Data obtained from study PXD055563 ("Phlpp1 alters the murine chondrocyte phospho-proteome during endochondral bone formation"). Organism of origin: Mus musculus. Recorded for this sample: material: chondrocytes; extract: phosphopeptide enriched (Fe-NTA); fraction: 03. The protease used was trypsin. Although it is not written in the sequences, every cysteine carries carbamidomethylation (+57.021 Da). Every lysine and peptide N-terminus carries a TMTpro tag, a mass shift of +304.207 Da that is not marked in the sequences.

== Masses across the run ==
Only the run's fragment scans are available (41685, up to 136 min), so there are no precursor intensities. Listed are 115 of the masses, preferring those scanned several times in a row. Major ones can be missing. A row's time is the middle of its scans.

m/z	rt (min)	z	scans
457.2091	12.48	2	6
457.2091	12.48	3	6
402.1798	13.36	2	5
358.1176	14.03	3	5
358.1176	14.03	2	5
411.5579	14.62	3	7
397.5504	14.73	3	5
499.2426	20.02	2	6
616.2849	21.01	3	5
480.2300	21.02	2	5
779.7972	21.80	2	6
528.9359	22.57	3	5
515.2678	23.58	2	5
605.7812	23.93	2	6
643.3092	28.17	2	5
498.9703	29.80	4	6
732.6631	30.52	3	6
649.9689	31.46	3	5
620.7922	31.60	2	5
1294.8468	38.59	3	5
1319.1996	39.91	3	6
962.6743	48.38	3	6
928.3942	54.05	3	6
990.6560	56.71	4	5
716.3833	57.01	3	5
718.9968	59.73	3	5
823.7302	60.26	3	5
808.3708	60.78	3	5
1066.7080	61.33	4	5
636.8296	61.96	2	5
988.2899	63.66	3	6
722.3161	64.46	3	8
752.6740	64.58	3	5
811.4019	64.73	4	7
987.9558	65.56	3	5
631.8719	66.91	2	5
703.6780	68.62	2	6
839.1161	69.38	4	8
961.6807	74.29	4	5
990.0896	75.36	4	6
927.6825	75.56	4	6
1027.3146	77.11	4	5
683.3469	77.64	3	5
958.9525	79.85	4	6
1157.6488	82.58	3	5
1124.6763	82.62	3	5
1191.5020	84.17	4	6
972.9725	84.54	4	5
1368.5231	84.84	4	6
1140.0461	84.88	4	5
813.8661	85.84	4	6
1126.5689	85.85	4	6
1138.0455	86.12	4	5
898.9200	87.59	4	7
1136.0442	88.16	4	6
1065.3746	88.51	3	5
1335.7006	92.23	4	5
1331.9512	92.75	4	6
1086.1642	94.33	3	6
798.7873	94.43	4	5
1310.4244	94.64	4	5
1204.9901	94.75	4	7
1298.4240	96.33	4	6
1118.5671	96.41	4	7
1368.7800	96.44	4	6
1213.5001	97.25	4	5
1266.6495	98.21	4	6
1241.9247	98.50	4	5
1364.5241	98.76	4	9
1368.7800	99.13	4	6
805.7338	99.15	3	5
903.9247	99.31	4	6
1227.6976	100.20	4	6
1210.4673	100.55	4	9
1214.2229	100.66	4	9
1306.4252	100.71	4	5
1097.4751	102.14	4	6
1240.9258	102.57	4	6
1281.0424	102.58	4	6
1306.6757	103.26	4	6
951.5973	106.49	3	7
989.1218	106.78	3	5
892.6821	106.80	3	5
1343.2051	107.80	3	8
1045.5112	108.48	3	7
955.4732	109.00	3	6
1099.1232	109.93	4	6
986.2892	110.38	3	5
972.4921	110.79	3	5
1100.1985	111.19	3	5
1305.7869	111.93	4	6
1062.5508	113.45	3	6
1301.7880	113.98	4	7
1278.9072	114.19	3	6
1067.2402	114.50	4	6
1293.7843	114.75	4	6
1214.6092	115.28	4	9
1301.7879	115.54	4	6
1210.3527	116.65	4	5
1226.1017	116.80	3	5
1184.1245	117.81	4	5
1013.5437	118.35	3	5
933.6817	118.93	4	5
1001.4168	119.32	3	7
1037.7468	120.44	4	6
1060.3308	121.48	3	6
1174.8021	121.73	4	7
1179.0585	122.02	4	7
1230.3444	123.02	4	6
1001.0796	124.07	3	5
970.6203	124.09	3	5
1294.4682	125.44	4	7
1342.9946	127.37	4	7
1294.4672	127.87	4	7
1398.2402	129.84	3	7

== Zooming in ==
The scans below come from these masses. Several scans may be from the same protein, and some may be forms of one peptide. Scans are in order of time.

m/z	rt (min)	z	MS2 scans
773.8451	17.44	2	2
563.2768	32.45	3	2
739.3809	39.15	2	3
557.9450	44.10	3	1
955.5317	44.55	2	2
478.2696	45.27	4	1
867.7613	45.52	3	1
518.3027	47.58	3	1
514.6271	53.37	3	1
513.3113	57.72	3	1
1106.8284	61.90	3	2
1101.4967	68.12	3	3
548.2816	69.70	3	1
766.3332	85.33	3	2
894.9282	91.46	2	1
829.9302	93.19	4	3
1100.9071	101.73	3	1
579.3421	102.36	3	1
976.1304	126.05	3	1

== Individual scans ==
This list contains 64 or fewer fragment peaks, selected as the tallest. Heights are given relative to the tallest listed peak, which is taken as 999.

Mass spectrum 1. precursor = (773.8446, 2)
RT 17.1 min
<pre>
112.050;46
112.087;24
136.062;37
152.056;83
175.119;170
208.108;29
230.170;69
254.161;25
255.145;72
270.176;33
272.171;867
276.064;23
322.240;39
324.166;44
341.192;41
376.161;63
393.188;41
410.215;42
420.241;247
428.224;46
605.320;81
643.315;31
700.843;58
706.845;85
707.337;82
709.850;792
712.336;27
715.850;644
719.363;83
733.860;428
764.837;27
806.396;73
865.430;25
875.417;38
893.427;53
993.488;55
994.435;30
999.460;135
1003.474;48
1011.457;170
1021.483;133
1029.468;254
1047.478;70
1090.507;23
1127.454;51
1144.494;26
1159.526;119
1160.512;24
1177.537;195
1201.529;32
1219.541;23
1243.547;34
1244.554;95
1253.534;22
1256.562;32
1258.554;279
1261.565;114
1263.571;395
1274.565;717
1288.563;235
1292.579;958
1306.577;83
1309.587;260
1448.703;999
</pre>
Proposed sequence: DGQNSSQSS[Phospho]PR
Posterior probability: 0.98
Close rivals: none close
From: F-actin-uncapping protein LRRC16A (Carmil1, Q6EDY6)
Peak assignments:
m/z 175.119: y1
m/z 272.171: y2
m/z 1127.454: y10
m/z 420.241: b1
m/z 605.320: b3
m/z 719.363: b4
m/z 806.396: b5
m/z 893.427: b6
m/z 1021.483: b7
m/z 254.161: y2-H2O
m/z 255.145: y2-NH3
m/z 341.192: y3-H3PO4
m/z 428.224: y4-H3PO4
m/z 643.315: y6-H3PO4
m/z 1029.468: y10-H3PO4
m/z 875.417: b6-H2O
m/z 1003.474: b7-H2O
m/z 1090.507: b8-H2O
m/z 1177.537: b9-H3PO4
m/z 865.430: a6
m/z 993.488: a7
m/z 764.837: precursor-H2O 2+
m/z 112.087: Imm-R-NH3

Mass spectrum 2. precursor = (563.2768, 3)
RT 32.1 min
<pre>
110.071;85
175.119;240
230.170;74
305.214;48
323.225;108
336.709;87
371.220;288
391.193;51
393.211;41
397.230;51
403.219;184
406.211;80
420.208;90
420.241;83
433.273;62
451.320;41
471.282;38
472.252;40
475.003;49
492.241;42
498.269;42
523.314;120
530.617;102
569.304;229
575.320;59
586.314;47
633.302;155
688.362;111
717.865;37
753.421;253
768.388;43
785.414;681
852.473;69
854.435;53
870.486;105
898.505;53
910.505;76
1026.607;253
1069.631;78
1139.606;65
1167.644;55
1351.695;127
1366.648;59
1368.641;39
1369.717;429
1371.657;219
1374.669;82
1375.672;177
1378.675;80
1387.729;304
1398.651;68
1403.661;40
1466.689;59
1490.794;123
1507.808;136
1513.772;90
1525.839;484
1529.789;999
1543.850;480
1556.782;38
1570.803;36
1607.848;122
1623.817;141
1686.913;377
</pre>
Proposed sequence: GAM[Oxidation]RS[Phospho]PPVDTTR
Posterior probability: 0.99
Close rivals: none close
From: F-actin-uncapping protein LRRC16A (Carmil1, Q6EDY6)
Peak assignments:
m/z 175.119: y1
m/z 492.241: y4
m/z 688.362: y6
m/z 785.414: y7
m/z 393.211: y7 2+
m/z 433.273: b2
m/z 768.388: y7-NH3
m/z 854.435: y8-H3PO4
m/z 403.219: b5-H3PO4 2+
m/z 530.617: precursor-H3PO4 3+
m/z 305.214: tag ion

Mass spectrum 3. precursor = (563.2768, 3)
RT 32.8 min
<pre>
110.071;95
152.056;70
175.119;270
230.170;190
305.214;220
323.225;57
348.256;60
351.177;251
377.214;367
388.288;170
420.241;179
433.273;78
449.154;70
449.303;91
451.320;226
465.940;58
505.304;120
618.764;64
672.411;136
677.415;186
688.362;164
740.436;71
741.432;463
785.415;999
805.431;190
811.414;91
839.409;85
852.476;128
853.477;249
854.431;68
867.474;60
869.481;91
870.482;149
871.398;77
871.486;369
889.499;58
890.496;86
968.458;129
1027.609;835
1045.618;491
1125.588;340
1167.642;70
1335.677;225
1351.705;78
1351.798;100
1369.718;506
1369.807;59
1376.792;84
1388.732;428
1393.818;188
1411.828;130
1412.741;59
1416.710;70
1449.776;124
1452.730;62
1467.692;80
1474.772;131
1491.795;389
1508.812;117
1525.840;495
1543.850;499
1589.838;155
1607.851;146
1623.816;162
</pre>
The same precursor as scan 2. Shared peaks include scan 2's b2, y1, y6 and y7.
Proposed sequence: GAM[Oxidation]RS[Phospho]PPVDTTR
Posterior probability: 0.99
Close rivals: none close
From: F-actin-uncapping protein LRRC16A (Carmil1, Q6EDY6)
Peak assignments:
m/z 175.119: y1
m/z 377.214: y3
m/z 688.362: y6
m/z 785.415: y7
m/z 433.273: b2
m/z 854.431: y8-H3PO4
m/z 672.411: b4-CH4SO
m/z 805.431: b5-H3PO4
m/z 839.409: b5-CH4SO
m/z 305.214: tag ion

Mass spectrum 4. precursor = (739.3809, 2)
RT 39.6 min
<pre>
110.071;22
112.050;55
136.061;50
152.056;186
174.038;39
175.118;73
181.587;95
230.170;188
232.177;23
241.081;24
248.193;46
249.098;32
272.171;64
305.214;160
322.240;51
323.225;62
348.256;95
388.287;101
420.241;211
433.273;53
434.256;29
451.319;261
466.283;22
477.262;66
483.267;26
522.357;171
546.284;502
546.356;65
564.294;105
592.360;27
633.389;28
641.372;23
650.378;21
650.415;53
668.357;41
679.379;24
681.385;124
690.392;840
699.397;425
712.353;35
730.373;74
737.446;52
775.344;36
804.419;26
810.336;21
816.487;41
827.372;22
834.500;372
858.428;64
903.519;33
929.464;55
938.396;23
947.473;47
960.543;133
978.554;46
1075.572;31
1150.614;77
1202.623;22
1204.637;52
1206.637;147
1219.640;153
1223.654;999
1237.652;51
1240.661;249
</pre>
Proposed sequence: DGS[Phospho]PSQAK
Posterior probability: 0.99
Close rivals: none close
From: Ribosome-binding protein 1 (Rrbp1, Q99PL5)
Peak assignments:
m/z 451.319: y1
m/z 522.357: y2
m/z 650.415: y3
m/z 737.446: y4
m/z 834.500: y5
m/z 420.241: b1
m/z 477.262: b2
m/z 633.389: y3-NH3
m/z 816.487: y5-H2O
m/z 903.519: y6-H3PO4
m/z 960.543: y7-H3PO4
m/z 546.284: b3-H3PO4
m/z 810.336: b5-H2O
m/z 858.428: b6-H3PO4
m/z 938.396: b6-H2O
m/z 929.464: b7-H3PO4
m/z 690.392: precursor-H3PO4 2+
m/z 730.373: precursor-H2O 2+
m/z 305.214: tag ion

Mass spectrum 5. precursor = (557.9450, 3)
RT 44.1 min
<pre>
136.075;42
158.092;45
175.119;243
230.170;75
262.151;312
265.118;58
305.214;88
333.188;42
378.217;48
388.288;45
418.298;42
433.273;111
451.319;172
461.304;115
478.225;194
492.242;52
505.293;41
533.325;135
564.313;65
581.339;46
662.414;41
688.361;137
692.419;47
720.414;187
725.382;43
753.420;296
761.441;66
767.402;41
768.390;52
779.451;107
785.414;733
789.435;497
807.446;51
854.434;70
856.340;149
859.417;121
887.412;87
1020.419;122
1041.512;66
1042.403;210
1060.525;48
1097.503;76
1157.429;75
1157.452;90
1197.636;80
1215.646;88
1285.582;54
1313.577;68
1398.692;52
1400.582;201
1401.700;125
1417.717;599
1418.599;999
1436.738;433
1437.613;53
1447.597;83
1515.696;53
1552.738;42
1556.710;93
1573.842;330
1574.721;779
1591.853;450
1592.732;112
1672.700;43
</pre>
Against scan 2, this peptide measures about 16.00 Da lighter. Recurring here: that scan's b2, y1, y4, y6 and y7.
Proposed sequence: GAMRS[Phospho]PPVDTTR
Posterior probability: 0.99
Close rivals: none close
From: F-actin-uncapping protein LRRC16A (Carmil1, Q6EDY6)
Peak assignments:
m/z 175.119: y1
m/z 492.242: y4
m/z 688.361: y6
m/z 785.414: y7
m/z 433.273: b2
m/z 564.313: b3
m/z 720.414: b4
m/z 887.412: b5
m/z 158.092: y1-NH3
m/z 767.402: y7-H2O
m/z 768.390: y7-NH3
m/z 854.434: y8-H3PO4
m/z 789.435: b5-H3PO4
m/z 1197.636: b9-H3PO4
m/z 692.419: a4
m/z 859.417: a5
m/z 305.214: tag ion

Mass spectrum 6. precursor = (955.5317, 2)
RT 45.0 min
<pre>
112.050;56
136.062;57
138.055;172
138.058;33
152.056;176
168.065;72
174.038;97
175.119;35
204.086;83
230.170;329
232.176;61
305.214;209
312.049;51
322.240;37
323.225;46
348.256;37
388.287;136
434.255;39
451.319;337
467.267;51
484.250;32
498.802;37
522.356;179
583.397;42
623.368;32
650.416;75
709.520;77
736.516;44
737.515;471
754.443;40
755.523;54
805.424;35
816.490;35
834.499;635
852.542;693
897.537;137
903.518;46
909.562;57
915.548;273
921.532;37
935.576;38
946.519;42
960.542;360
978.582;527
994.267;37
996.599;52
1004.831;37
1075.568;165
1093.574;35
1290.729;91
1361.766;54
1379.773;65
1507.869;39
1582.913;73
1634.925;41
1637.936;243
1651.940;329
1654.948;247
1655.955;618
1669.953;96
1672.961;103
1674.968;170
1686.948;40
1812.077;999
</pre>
Relative to scan 4, the neutral mass is about 432.30 Da heavier. Shared peaks include scan 4's y1, y2, y3 and y5. Shifted by that mass: scan 4's b1 to 852.542 (b2 here), b2 to 909.562 (b3 here).
Proposed sequence: KDGS[Phospho]PSQAK
Posterior probability: 0.85
Close rivals: KDGSPS[Phospho]QAK - 0.15
Localization is not certain.
From: Ribosome-binding protein 1 (Rrbp1, Q99PL5)
Peak assignments, taking the likeliest candidate:
m/z 451.319: y1
m/z 522.356: y2
m/z 650.416: y3
m/z 834.499: y5
m/z 737.515: b1
m/z 852.542: b2
m/z 909.562: b3
m/z 816.490: y5-H2O
m/z 903.518: y6-H3PO4
m/z 960.542: y7-H3PO4
m/z 1075.568: y8-H3PO4
m/z 978.582: b4-H3PO4
m/z 1290.729: b7-H3PO4
m/z 1361.766: b8-H3PO4
m/z 709.520: a1
m/z 946.519: precursor-H2O 2+
m/z 305.214: tag ion

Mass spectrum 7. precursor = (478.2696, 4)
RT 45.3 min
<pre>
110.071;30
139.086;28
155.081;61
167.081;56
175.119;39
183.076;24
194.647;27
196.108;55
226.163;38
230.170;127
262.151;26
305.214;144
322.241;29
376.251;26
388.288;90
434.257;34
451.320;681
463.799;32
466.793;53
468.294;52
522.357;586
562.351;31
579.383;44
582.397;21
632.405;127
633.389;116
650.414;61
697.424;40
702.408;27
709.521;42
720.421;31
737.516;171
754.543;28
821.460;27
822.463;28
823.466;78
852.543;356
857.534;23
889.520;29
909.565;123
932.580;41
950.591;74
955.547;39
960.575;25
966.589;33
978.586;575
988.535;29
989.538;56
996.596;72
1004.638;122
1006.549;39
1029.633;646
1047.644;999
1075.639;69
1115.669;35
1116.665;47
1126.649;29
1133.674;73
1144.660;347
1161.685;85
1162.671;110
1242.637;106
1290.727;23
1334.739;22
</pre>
Same neutral mass as scan 6, at another charge and at about the same time. The peaks in common include that scan's b1, b2, b3, y1, y2 and y3.
Proposed sequence: KDGS[Phospho]PSQAK
Posterior probability: 0.75
Close rivals: KDGSPS[Phospho]QAK - 0.25
Localization is not certain.
From: Ribosome-binding protein 1 (Rrbp1, Q99PL5)
Peak assignments, taking the likeliest candidate:
m/z 451.320: y1
m/z 226.163: y1 2+
m/z 522.357: y2
m/z 650.414: y3
m/z 737.516: b1
m/z 852.543: b2
m/z 909.565: b3
m/z 632.405: y3-H2O
m/z 633.389: y3-NH3
m/z 720.421: y4-NH3
m/z 978.586: b4-H3PO4
m/z 1075.639: b5-H3PO4
m/z 1162.671: b6-H3PO4
m/z 1242.637: b6-H2O
m/z 1290.727: b7-H3PO4
m/z 709.521: a1
m/z 305.214: tag ion

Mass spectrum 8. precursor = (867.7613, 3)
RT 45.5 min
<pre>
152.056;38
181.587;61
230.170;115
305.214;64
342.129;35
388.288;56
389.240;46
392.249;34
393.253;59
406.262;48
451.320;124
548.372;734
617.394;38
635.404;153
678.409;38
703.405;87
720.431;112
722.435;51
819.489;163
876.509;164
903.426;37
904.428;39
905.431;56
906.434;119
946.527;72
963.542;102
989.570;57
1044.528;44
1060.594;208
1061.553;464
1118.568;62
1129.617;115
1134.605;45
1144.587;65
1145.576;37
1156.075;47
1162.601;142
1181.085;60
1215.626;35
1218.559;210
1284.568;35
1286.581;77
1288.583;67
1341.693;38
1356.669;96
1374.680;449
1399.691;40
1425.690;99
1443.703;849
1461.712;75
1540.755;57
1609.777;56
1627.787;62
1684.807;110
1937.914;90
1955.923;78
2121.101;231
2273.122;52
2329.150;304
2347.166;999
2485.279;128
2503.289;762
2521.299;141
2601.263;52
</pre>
Proposed sequence: TASRPEDTPDS[Phospho]PSGPSSPK
Posterior probability: 0.99
Close rivals: none close
From: F-actin-uncapping protein LRRC16A (Carmil1, Q6EDY6)
Peak assignments:
m/z 451.320: y1
m/z 548.372: y2
m/z 635.404: y3
m/z 722.435: y4
m/z 819.489: y5
m/z 876.509: y6
m/z 963.542: y7
m/z 1060.594: y8
m/z 406.262: b1
m/z 720.431: b4
m/z 946.527: b6
m/z 1061.553: b7
m/z 1162.601: b8
m/z 1374.680: b10
m/z 617.394: y3-H2O
m/z 1129.617: y9-H3PO4
m/z 1341.693: y11-H3PO4
m/z 703.405: b4-NH3
m/z 1044.528: b7-NH3
m/z 1144.587: b8-H2O
m/z 1145.576: b8-NH3
m/z 1356.669: b10-H2O
m/z 1443.703: b11-H3PO4
m/z 1540.755: b12-H3PO4
m/z 1627.787: b13-H3PO4
m/z 1684.807: b14-H3PO4
m/z 1955.923: b17-H3PO4
m/z 1134.605: a8
m/z 2601.263: precursor
m/z 342.129: internal PED
m/z 305.214: tag ion

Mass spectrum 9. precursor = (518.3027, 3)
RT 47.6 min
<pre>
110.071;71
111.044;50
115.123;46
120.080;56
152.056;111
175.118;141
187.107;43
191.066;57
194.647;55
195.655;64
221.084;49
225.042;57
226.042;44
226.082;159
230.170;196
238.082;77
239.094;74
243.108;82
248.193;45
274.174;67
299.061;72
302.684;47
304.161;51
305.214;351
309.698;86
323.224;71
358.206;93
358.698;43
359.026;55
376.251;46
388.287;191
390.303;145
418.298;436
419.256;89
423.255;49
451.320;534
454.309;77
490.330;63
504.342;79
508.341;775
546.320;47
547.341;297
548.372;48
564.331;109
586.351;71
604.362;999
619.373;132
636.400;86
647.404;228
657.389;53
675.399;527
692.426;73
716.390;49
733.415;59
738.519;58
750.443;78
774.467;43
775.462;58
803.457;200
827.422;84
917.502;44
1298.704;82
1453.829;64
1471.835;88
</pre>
Proposed sequence: IEGAQNQGK
Posterior probability: 0.99
Close rivals: none close
From: Ribosome-binding protein 1 (Rrbp1, Q99PL5)
Peak assignments:
m/z 451.320: y1
m/z 508.341: y2
m/z 636.400: y3
m/z 750.443: y4
m/z 418.298: b1
m/z 547.341: b2
m/z 604.362: b3
m/z 675.399: b4
m/z 803.457: b5
m/z 917.502: b6
m/z 490.330: y2-H2O
m/z 619.373: y3-NH3
m/z 733.415: y4-NH3
m/z 586.351: b3-H2O
m/z 657.389: b4-H2O
m/z 390.303: a1
m/z 647.404: a4
m/z 775.462: a5
m/z 243.108: internal QN
m/z 305.214: tag ion

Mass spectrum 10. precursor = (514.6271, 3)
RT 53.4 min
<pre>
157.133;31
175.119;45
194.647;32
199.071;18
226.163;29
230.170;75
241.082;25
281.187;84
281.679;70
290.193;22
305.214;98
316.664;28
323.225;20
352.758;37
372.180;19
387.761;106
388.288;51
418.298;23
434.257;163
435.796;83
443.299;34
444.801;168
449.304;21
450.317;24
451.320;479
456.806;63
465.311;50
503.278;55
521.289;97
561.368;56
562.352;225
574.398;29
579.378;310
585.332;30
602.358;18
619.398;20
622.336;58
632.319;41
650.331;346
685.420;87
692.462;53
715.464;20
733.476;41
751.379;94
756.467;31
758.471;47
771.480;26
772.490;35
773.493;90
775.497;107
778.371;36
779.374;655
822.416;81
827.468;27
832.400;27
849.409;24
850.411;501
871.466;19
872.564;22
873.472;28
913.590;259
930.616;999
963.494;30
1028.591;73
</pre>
Proposed sequence: ESEEALQK
Posterior probability: 0.99
Close rivals: none close
From: Ribosome-binding protein 1 (Rrbp1, Q99PL5)
Peak assignments:
m/z 451.320: y1
m/z 226.163: y1 2+
m/z 579.378: y2
m/z 290.193: y2 2+
m/z 692.462: y3
m/z 434.257: b1
m/z 521.289: b2
m/z 650.331: b3
m/z 779.374: b4
m/z 850.411: b5
m/z 963.494: b6
m/z 561.368: y2-H2O
m/z 562.352: y2-NH3
m/z 281.679: y2-NH3 2+
m/z 503.278: b2-H2O
m/z 632.319: b3-H2O
m/z 832.400: b5-H2O
m/z 622.336: a3
m/z 751.379: a4
m/z 822.416: a5
m/z 305.214: tag ion

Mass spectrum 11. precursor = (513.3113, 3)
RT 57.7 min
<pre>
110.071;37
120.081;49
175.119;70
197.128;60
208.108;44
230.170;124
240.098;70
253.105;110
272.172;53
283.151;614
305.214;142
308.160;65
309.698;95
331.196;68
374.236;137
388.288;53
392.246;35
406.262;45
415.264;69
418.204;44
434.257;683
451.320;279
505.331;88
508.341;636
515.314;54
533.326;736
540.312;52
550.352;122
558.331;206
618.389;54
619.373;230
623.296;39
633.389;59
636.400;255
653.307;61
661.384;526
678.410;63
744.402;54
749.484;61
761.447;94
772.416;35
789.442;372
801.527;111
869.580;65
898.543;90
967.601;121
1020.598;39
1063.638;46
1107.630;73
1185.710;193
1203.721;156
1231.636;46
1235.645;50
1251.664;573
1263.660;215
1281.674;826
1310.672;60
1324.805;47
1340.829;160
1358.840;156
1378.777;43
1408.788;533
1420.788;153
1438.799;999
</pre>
Proposed sequence: EVQQLQGK
Posterior probability: 0.99
Close rivals: none close
From: Ribosome-binding protein 1 (Rrbp1, Q99PL5)
Peak assignments:
m/z 451.320: y1
m/z 508.341: y2
m/z 636.400: y3
m/z 749.484: y4
m/z 434.257: b1
m/z 533.326: b2
m/z 661.384: b3
m/z 789.442: b4
m/z 618.389: y3-H2O
m/z 619.373: y3-NH3
m/z 515.314: b2-H2O
m/z 772.416: b4-NH3
m/z 406.262: a1
m/z 505.331: a2
m/z 633.389: a3
m/z 761.447: a4
m/z 305.214: tag ion

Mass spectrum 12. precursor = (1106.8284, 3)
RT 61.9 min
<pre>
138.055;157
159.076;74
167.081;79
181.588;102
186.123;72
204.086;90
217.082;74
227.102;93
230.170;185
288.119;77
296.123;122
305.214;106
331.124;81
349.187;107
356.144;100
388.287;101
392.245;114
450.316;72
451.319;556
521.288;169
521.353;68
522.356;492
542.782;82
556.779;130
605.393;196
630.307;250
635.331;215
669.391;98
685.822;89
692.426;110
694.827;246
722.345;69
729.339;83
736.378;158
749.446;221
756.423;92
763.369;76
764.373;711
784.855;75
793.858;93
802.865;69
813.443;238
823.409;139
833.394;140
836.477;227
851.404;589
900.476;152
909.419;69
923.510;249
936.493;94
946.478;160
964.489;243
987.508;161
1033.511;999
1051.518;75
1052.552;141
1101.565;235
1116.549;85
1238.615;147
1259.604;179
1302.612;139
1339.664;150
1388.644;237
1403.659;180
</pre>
Proposed sequence: SENESLS[Phospho]PEESENVTGEESSGSM[Oxidation]AK
Posterior probability: 0.99
Close rivals: none close
From: Actin-histidine N-methyltransferase (Setd3, Q91WC0)
Peak assignments:
m/z 451.319: y1
m/z 522.356: y2
m/z 669.391: y3
m/z 756.423: y4
m/z 813.443: y5
m/z 900.476: y6
m/z 987.508: y7
m/z 1116.549: y8
m/z 1302.612: y10
m/z 1403.659: y11
m/z 392.245: b1
m/z 521.288: b2
m/z 635.331: b3
m/z 764.373: b4
m/z 851.404: b5
m/z 964.489: b6
m/z 605.393: y3-CH4SO
m/z 692.426: y4-CH4SO
m/z 749.446: y5-CH4SO
m/z 836.477: y6-CH4SO
m/z 923.510: y7-CH4SO
m/z 1052.552: y8-CH4SO
m/z 1238.615: y10-CH4SO
m/z 1339.664: y11-CH4SO
m/z 833.394: b5-H2O
m/z 946.478: b6-H2O
m/z 1033.511: b7-H3PO4
m/z 1259.604: b9-H3PO4
m/z 1388.644: b10-H3PO4
m/z 736.378: a4
m/z 823.409: a5
m/z 936.493: a6
m/z 159.076: internal TG
m/z 217.082: internal ES
m/z 227.102: internal PE
m/z 288.119: internal TGE
m/z 331.124: internal NES
m/z 356.144: internal PEE
m/z 305.214: tag ion

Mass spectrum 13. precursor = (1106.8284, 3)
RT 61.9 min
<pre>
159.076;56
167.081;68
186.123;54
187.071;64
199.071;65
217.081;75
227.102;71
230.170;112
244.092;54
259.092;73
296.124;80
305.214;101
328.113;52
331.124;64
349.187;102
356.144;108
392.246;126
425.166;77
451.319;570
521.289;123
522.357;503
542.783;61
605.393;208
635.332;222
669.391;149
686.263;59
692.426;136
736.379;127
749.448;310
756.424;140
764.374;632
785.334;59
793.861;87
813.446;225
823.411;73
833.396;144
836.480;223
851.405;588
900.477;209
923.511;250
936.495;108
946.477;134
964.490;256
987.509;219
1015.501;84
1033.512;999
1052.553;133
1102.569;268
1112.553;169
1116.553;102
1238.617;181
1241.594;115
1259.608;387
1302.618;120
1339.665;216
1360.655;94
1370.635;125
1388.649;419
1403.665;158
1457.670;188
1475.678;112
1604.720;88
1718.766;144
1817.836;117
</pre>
The same precursor as scan 12 and at about the same time. Recurring here: that scan's y3, y4, y5, y6, y7, y8, y10 and y11.
Proposed sequence: SENESLS[Phospho]PEESENVTGEESSGSM[Oxidation]AK
Posterior probability: 0.99
Close rivals: none close
From: Actin-histidine N-methyltransferase (Setd3, Q91WC0)
Peak assignments:
m/z 451.319: y1
m/z 522.357: y2
m/z 669.391: y3
m/z 756.424: y4
m/z 813.446: y5
m/z 900.477: y6
m/z 987.509: y7
m/z 1116.553: y8
m/z 1302.618: y10
m/z 1403.665: y11
m/z 392.246: b1
m/z 521.289: b2
m/z 635.332: b3
m/z 764.374: b4
m/z 851.405: b5
m/z 964.490: b6
m/z 605.393: y3-CH4SO
m/z 692.426: y4-CH4SO
m/z 749.448: y5-CH4SO
m/z 836.480: y6-CH4SO
m/z 923.511: y7-CH4SO
m/z 1052.553: y8-CH4SO
m/z 1238.617: y10-CH4SO
m/z 1339.665: y11-CH4SO
m/z 833.396: b5-H2O
m/z 946.477: b6-H2O
m/z 1033.512: b7-H3PO4
m/z 1259.608: b9-H3PO4
m/z 1388.649: b10-H3PO4
m/z 1475.678: b11-H3PO4
m/z 1604.720: b12-H3PO4
m/z 1718.766: b13-H3PO4
m/z 1817.836: b14-H3PO4
m/z 736.379: a4
m/z 823.411: a5
m/z 936.495: a6
m/z 159.076: internal TG
m/z 187.071: internal GE
m/z 199.071: internal ES-H2O
m/z 217.081: internal ES
m/z 227.102: internal PE
m/z 244.092: internal EN
m/z 259.092: internal EE
m/z 331.124: internal NES
m/z 356.144: internal PEE
m/z 686.263: internal PEESEN
m/z 305.214: tag ion

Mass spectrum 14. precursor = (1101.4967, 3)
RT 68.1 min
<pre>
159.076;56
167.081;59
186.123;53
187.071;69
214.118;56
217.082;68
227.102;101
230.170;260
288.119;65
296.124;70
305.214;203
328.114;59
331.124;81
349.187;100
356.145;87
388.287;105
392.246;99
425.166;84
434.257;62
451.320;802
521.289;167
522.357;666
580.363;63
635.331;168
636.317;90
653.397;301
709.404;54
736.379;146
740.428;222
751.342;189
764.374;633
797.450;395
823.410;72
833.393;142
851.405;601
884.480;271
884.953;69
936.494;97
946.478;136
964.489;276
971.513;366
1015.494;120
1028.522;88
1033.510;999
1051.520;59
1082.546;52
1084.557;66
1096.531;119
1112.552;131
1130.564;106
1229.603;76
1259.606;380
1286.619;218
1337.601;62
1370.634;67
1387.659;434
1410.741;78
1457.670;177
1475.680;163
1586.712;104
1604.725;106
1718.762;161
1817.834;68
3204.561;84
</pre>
Relative to scan 12, the neutral mass is about 16.00 Da lighter. Shared peaks include scan 12's b1, b2, b3, b4, b5, b6, y1 and y2. Moved by the same mass: that scan's y3 to 653.397, y4 to 740.428, y5 to 797.450, y6 to 884.480, y7 to 971.513.
Proposed sequence: SENESLS[Phospho]PEESENVTGEESSGSMAK
Posterior probability: 0.80
Close rivals: SENESLSPEES[Phospho]ENVTGEESSGSMAK - 0.20
Localization is not certain.
From: Actin-histidine N-methyltransferase (Setd3, Q91WC0)
Peak assignments, taking the likeliest candidate:
m/z 451.320: y1
m/z 522.357: y2
m/z 653.397: y3
m/z 740.428: y4
m/z 797.450: y5
m/z 884.480: y6
m/z 971.513: y7
m/z 1229.603: y9
m/z 1286.619: y10
m/z 1387.659: y11
m/z 392.246: b1
m/z 521.289: b2
m/z 635.331: b3
m/z 764.374: b4
m/z 851.405: b5
m/z 964.489: b6
m/z 1082.546: y8-H2O
m/z 1370.634: y11-NH3
m/z 833.393: b5-H2O
m/z 946.478: b6-H2O
m/z 1033.510: b7-H3PO4
m/z 1130.564: b8-H3PO4
m/z 1259.606: b9-H3PO4
m/z 1475.680: b11-H3PO4
m/z 1604.725: b12-H3PO4
m/z 1718.762: b13-H3PO4
m/z 1817.834: b14-H3PO4
m/z 736.379: a4
m/z 823.410: a5
m/z 936.494: a6
m/z 159.076: internal TG
m/z 186.123: internal NV-CO
m/z 187.071: internal GE
m/z 214.118: internal NV
m/z 217.082: internal ES
m/z 227.102: internal PE
m/z 288.119: internal TGE
m/z 331.124: internal NES
m/z 356.145: internal PEE
m/z 305.214: tag ion

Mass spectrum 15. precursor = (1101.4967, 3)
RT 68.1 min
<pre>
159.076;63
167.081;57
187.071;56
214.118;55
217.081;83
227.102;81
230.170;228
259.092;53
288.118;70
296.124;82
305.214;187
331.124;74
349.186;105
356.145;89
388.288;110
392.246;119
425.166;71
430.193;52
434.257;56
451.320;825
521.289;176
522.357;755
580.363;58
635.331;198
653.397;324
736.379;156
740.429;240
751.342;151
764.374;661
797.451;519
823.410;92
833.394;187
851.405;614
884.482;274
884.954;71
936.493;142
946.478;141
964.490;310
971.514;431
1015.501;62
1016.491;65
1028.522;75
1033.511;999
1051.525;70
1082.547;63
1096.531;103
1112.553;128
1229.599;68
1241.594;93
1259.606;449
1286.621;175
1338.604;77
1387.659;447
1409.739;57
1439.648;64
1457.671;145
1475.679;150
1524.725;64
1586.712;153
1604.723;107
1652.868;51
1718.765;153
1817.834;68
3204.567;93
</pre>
Against scan 12, this peptide measures about 16.00 Da lighter. Recurring here: scan 12's b1, b2, b3, b4, b5, b6, y1 and y2. Shifted by that mass: scan 12's y3 to 653.397, y4 to 740.429, y5 to 797.451, y6 to 884.482, y7 to 971.514.
Proposed sequence: SENESLS[Phospho]PEESENVTGEESSGSMAK
Posterior probability: 0.85
Close rivals: SENESLSPEES[Phospho]ENVTGEESSGSMAK - 0.15
Localization is not certain.
From: Actin-histidine N-methyltransferase (Setd3, Q91WC0)
Peak assignments, taking the likeliest candidate:
m/z 451.320: y1
m/z 522.357: y2
m/z 653.397: y3
m/z 740.429: y4
m/z 797.451: y5
m/z 884.482: y6
m/z 971.514: y7
m/z 1229.599: y9
m/z 1286.621: y10
m/z 1387.659: y11
m/z 392.246: b1
m/z 521.289: b2
m/z 635.331: b3
m/z 764.374: b4
m/z 851.405: b5
m/z 964.490: b6
m/z 1082.547: y8-H2O
m/z 833.394: b5-H2O
m/z 946.478: b6-H2O
m/z 1033.511: b7-H3PO4
m/z 1259.606: b9-H3PO4
m/z 1475.679: b11-H3PO4
m/z 1604.723: b12-H3PO4
m/z 1718.765: b13-H3PO4
m/z 1817.834: b14-H3PO4
m/z 736.379: a4
m/z 823.410: a5
m/z 936.493: a6
m/z 159.076: internal TG
m/z 187.071: internal GE
m/z 214.118: internal NV
m/z 217.081: internal ES
m/z 227.102: internal PE
m/z 259.092: internal EE
m/z 288.118: internal TGE
m/z 331.124: internal NES
m/z 356.145: internal PEE
m/z 430.193: internal SENV
m/z 305.214: tag ion

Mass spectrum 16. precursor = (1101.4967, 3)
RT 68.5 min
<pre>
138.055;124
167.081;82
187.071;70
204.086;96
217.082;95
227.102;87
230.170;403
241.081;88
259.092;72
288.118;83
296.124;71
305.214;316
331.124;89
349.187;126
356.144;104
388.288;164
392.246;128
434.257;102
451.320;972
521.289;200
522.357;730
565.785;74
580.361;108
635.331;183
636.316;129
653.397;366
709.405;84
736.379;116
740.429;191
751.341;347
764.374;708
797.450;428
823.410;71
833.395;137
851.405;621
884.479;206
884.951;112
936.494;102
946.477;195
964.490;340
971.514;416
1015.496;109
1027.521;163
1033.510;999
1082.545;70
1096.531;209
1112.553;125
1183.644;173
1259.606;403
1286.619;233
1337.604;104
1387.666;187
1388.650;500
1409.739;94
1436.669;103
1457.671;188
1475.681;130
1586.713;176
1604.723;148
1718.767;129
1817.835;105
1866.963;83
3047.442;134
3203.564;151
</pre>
The same precursor as scan 15 and at about the same time. Recurring here: scan 15's y2, y3, y4, y5, y6, y7, y10 and y11.
Proposed sequence: SENESLS[Phospho]PEESENVTGEESSGSMAK
Posterior probability: 0.99
Close rivals: none close
From: Actin-histidine N-methyltransferase (Setd3, Q91WC0)
Peak assignments:
m/z 451.320: y1
m/z 522.357: y2
m/z 653.397: y3
m/z 740.429: y4
m/z 797.450: y5
m/z 884.479: y6
m/z 971.514: y7
m/z 1286.619: y10
m/z 1387.666: y11
m/z 392.246: b1
m/z 521.289: b2
m/z 635.331: b3
m/z 764.374: b4
m/z 851.405: b5
m/z 964.490: b6
m/z 1082.545: y8-H2O
m/z 833.395: b5-H2O
m/z 946.477: b6-H2O
m/z 1033.510: b7-H3PO4
m/z 1259.606: b9-H3PO4
m/z 1388.650: b10-H3PO4
m/z 1475.681: b11-H3PO4
m/z 1604.723: b12-H3PO4
m/z 1718.767: b13-H3PO4
m/z 1817.835: b14-H3PO4
m/z 736.379: a4
m/z 823.410: a5
m/z 936.494: a6
m/z 187.071: internal GE
m/z 217.082: internal ES
m/z 227.102: internal PE
m/z 241.081: internal EE-H2O
m/z 259.092: internal EE
m/z 288.118: internal TGE
m/z 331.124: internal NES
m/z 356.144: internal PEE
m/z 305.214: tag ion

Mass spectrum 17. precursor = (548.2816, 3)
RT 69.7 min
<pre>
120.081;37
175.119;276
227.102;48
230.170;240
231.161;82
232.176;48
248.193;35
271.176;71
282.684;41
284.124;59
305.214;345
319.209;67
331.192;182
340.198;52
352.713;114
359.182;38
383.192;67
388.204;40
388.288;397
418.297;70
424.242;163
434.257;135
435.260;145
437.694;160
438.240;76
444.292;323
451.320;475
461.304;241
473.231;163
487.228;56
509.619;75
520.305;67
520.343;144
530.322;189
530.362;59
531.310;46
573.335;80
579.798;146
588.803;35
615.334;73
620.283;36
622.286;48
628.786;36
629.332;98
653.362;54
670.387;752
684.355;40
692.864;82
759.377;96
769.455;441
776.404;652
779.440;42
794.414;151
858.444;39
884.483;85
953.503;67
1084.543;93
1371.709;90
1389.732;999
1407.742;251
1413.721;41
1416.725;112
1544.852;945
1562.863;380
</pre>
Proposed sequence: RMS[Phospho]DVPEGVIR
Posterior probability: 0.99
Close rivals: none close
From: Rho GTPase-activating protein 28 (Arhgap28, Q8BN58)
Peak assignments:
m/z 175.119: y1
m/z 444.292: y4
m/z 573.335: y5
m/z 670.387: y6
m/z 769.455: y7
m/z 884.483: y8
m/z 231.161: b1 2+
m/z 437.694: b4 2+
m/z 487.228: b5 2+
m/z 628.786: b8 2+
m/z 271.176: y2-NH3
m/z 653.362: y6-NH3
m/z 953.503: y9-H3PO4
m/z 1084.543: y10-H3PO4
m/z 331.192: b3-H3PO4 2+
m/z 776.404: b4-H3PO4
m/z 438.240: b5-H3PO4 2+
m/z 579.798: b8-H3PO4 2+
m/z 629.332: b9-H3PO4 2+
m/z 284.124: internal PEG
m/z 383.192: internal VPEG
m/z 305.214: tag ion

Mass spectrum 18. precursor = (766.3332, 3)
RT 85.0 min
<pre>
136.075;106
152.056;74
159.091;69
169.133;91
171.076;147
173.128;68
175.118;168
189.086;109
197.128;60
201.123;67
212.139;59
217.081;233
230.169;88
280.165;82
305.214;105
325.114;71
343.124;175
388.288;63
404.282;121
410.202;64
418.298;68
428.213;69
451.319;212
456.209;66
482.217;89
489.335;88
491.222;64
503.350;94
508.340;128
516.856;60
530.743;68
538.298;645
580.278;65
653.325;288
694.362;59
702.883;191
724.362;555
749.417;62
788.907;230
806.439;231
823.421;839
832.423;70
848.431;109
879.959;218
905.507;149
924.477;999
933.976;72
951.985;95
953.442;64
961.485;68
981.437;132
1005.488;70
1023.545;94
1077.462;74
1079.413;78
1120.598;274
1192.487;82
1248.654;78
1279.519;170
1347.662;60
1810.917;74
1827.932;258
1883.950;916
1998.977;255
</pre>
Proposed sequence: CTCRTGFS[Phospho]GRHCEQR with an M+1 precursor
Posterior probability: 0.15
Close rivals: CQGS[Phospho]M[Oxidation]PPVVNCYNASGR - 0.15; CQGSM[Oxidation]PPVVNCY[Phospho]NASGR - 0.10
Peak assignments, taking the likeliest candidate:
m/z 175.118: y1
m/z 538.298: a2
m/z 305.214: tag ion

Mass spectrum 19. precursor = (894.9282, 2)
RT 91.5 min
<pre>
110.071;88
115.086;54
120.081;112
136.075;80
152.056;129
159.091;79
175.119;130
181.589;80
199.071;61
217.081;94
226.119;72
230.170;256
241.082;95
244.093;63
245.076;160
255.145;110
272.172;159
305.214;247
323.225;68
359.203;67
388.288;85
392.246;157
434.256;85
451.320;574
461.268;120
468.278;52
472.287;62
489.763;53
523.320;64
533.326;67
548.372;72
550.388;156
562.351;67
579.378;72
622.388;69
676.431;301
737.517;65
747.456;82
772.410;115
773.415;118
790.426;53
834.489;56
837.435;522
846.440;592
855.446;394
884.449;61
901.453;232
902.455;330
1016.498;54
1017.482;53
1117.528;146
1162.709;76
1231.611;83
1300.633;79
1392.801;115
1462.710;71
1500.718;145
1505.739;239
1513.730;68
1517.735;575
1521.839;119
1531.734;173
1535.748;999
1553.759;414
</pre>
Proposed sequence: SS[Phospho]ITDENWLSPR
Posterior probability: 0.85
Close rivals: none close
From: Nuclear factor of activated T-cells, cytoplasmic 3 (Nfatc3, P97305)
Peak assignments:
m/z 175.119: y1
m/z 272.172: y2
m/z 359.203: y3
m/z 472.287: y4
m/z 772.410: y6
m/z 901.453: y7
m/z 1117.528: y9
m/z 392.246: b1
m/z 255.145: y2-NH3
m/z 461.268: b2-H3PO4
m/z 790.426: b5-H3PO4
m/z 159.091: Imm-W
m/z 305.214: tag ion

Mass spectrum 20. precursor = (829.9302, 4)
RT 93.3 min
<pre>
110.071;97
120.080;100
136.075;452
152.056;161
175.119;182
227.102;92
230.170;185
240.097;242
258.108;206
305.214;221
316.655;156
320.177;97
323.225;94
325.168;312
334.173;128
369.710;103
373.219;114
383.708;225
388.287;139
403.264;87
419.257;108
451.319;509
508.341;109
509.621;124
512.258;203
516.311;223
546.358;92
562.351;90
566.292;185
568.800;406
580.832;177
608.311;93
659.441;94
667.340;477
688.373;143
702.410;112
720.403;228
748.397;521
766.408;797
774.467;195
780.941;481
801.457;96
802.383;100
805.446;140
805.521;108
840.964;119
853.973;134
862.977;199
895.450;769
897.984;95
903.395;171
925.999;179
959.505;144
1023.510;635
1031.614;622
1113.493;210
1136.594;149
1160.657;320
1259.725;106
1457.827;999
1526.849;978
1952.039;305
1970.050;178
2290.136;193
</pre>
Proposed sequence: NM[Oxidation]TVEQLLTGSPTS[Phospho]PTVEPEKPTR
Posterior probability: 0.90
Close rivals: NM[Oxidation]TVEQLLTGSPT[Phospho]SPTVEPEKPTR - 0.05
Localization is not certain.
From: (E3-independent) E2 ubiquitin-conjugating enzyme UBE2O (Ube2o, Q6ZPJ3)
Peak assignments, taking the likeliest candidate:
m/z 175.119: y1
m/z 373.219: y3
m/z 805.521: y4
m/z 403.264: y4 2+
m/z 1031.614: y6
m/z 516.311: y6 2+
m/z 1160.657: y7
m/z 580.832: y7 2+
m/z 1259.725: y8
m/z 1457.827: y10
m/z 608.311: y13 3+
m/z 419.257: b1
m/z 566.292: b2
m/z 667.340: b3
m/z 766.408: b4
m/z 895.450: b5
m/z 1023.510: b6
m/z 1136.594: b7
m/z 1526.849: y11-H3PO4
m/z 862.977: y13-H3PO4 2+
m/z 1970.050: y16-H3PO4
m/z 702.410: b4-CH4SO
m/z 748.397: b4-H2O
m/z 959.505: b6-CH4SO
m/z 227.102: internal EP
m/z 240.097: internal EQ-H2O
m/z 258.108: internal EQ
m/z 562.351: internal EK
m/z 305.214: tag ion

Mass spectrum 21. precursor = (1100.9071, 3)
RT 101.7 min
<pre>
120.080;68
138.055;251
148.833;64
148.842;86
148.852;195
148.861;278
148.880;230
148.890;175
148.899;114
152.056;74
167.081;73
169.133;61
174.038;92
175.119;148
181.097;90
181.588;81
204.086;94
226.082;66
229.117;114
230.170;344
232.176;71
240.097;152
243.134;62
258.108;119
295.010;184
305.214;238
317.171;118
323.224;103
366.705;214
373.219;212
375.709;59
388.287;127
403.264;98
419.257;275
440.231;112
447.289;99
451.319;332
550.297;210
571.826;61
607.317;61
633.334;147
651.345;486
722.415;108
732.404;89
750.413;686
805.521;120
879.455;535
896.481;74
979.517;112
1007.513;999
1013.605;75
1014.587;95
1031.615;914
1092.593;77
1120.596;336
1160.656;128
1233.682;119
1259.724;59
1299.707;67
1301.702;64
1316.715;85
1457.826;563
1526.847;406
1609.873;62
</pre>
Against scan 20, the neutral mass is about 15.99 Da lighter. The peaks in common include that scan's y1, y3, y4, y4 2+, y6, y7, y8 and y10. Moved by the same mass: scan 20's b2 to 550.297, b3 to 651.345, b4 to 750.413, b5 to 879.455, b6 to 1007.513.
Proposed sequence: NMTVEQLLTGSPTS[Phospho]PTVEPEKPTR
Posterior probability: 0.75
Close rivals: NMTVEQLLTGS[Phospho]PTSPTVEPEKPTR - 0.20
Localization is not certain.
From: (E3-independent) E2 ubiquitin-conjugating enzyme UBE2O (Ube2o, Q6ZPJ3)
Peak assignments, taking the likeliest candidate:
m/z 175.119: y1
m/z 373.219: y3
m/z 805.521: y4
m/z 403.264: y4 2+
m/z 1031.615: y6
m/z 1160.656: y7
m/z 1259.724: y8
m/z 1457.826: y10
m/z 419.257: b1
m/z 550.297: b2
m/z 651.345: b3
m/z 750.413: b4
m/z 879.455: b5
m/z 1007.513: b6
m/z 1120.596: b7
m/z 1233.682: b8
m/z 1013.605: y6-H2O
m/z 1014.587: y6-NH3
m/z 571.826: y7-H2O 2+
m/z 1526.847: y11-H3PO4
m/z 633.334: b3-H2O
m/z 732.404: b4-H2O
m/z 1316.715: b9-H2O
m/z 722.415: a4
m/z 979.517: a6
m/z 229.117: internal VE
m/z 240.097: internal EQ-H2O
m/z 258.108: internal EQ
m/z 305.214: tag ion

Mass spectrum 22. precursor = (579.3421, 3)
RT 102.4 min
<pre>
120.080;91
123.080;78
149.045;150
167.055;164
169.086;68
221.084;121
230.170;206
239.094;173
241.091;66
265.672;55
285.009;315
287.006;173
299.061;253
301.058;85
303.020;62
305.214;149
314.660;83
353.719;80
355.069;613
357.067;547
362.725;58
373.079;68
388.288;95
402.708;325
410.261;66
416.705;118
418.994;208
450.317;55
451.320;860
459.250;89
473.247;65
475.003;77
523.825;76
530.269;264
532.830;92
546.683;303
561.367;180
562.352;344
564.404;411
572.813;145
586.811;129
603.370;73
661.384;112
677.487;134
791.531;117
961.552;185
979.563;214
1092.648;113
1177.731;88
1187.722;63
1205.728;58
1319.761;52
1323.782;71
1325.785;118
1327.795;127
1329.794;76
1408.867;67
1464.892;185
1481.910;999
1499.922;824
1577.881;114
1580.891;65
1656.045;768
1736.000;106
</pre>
Proposed sequence: RS[Phospho]GFLNLIK
Posterior probability: 0.99
Close rivals: none close
From: F-actin-uncapping protein LRRC16A (Carmil1, Q6EDY6)
Peak assignments:
m/z 451.320: y1
m/z 564.404: y2
m/z 677.487: y3
m/z 791.531: y4
m/z 314.660: b2 2+
m/z 416.705: b4 2+
m/z 473.247: b5 2+
m/z 530.269: b6 2+
m/z 586.811: b7 2+
m/z 1177.731: y8-H3PO4
m/z 265.672: b2-H3PO4 2+
m/z 961.552: b6-H3PO4
m/z 1187.722: b8-H3PO4
m/z 546.683: precursor-H3PO4 3+
m/z 1736.000: precursor
m/z 120.080: Imm-F
m/z 305.214: tag ion

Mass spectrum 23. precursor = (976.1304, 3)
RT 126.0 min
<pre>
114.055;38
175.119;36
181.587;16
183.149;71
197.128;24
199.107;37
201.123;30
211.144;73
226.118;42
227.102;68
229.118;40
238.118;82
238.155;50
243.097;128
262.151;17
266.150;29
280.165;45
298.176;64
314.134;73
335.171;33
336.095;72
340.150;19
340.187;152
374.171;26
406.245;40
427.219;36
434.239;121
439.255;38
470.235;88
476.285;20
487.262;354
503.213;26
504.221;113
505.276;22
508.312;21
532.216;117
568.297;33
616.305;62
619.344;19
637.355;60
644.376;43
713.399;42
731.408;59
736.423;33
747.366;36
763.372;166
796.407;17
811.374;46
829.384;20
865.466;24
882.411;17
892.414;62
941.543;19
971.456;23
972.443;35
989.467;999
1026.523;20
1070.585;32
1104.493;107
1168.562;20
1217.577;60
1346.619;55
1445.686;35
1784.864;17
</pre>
Proposed sequence: none found

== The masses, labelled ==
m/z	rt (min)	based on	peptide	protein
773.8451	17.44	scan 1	DGQNSSQSS[Phospho]PR	Carmil1
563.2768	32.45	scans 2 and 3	GAM[Oxidation]RS[Phospho]PPVDTTR	Carmil1
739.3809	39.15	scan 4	DGS[Phospho]PSQAK	Rrbp1
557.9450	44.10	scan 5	GAMRS[Phospho]PPVDTTR	Carmil1
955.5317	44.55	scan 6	KDGS[Phospho]PSQAK (site uncertain)	Rrbp1
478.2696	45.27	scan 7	KDGS[Phospho]PSQAK (site uncertain)	Rrbp1
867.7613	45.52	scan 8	TASRPEDTPDS[Phospho]PSGPSSPK	Carmil1
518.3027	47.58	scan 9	IEGAQNQGK	Rrbp1
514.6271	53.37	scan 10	ESEEALQK	Rrbp1
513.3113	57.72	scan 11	EVQQLQGK	Rrbp1
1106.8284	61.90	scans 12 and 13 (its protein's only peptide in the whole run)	SENESLS[Phospho]PEESENVTGEESSGSM[Oxidation]AK	Setd3 (rests on one peptide)
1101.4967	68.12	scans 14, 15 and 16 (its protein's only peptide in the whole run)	SENESLS[Phospho]PEESENVTGEESSGSMAK	Setd3 (rests on one peptide)
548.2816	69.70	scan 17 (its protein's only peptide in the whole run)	RMS[Phospho]DVPEGVIR	Arhgap28 (rests on one peptide)
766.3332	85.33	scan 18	CTCRTGFS[Phospho]GRHCEQR with an M+1 precursor (only a guess)	-
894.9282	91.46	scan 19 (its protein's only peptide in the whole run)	SS[Phospho]ITDENWLSPR	Nfatc3 (rests on one peptide)
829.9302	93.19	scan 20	NM[Oxidation]TVEQLLTGSPTS[Phospho]PTVEPEKPTR (site uncertain)	Ube2o
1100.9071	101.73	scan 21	NMTVEQLLTGSPTS[Phospho]PTVEPEKPTR (site uncertain)	Ube2o
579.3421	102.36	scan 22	RS[Phospho]GFLNLIK	Carmil1
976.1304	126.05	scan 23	unassigned	-

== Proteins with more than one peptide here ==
- Scans 1, 2, 3, 5, 8 and 22: 4 peptides of F-actin-uncapping protein LRRC16A (Carmil1, Q6EDY6). These scans cover residues 1069-1077, 1099-1110, 1279-1297 and 1315-1325 of its 1374 residues.
- Scans 4, 6, 7, 9, 10 and 11: 5 peptides of Ribosome-binding protein 1 (Rrbp1, Q99PL5). These scans cover residues 432-440, 783-791, 975-982 and 1078-1085 of its 1605 residues.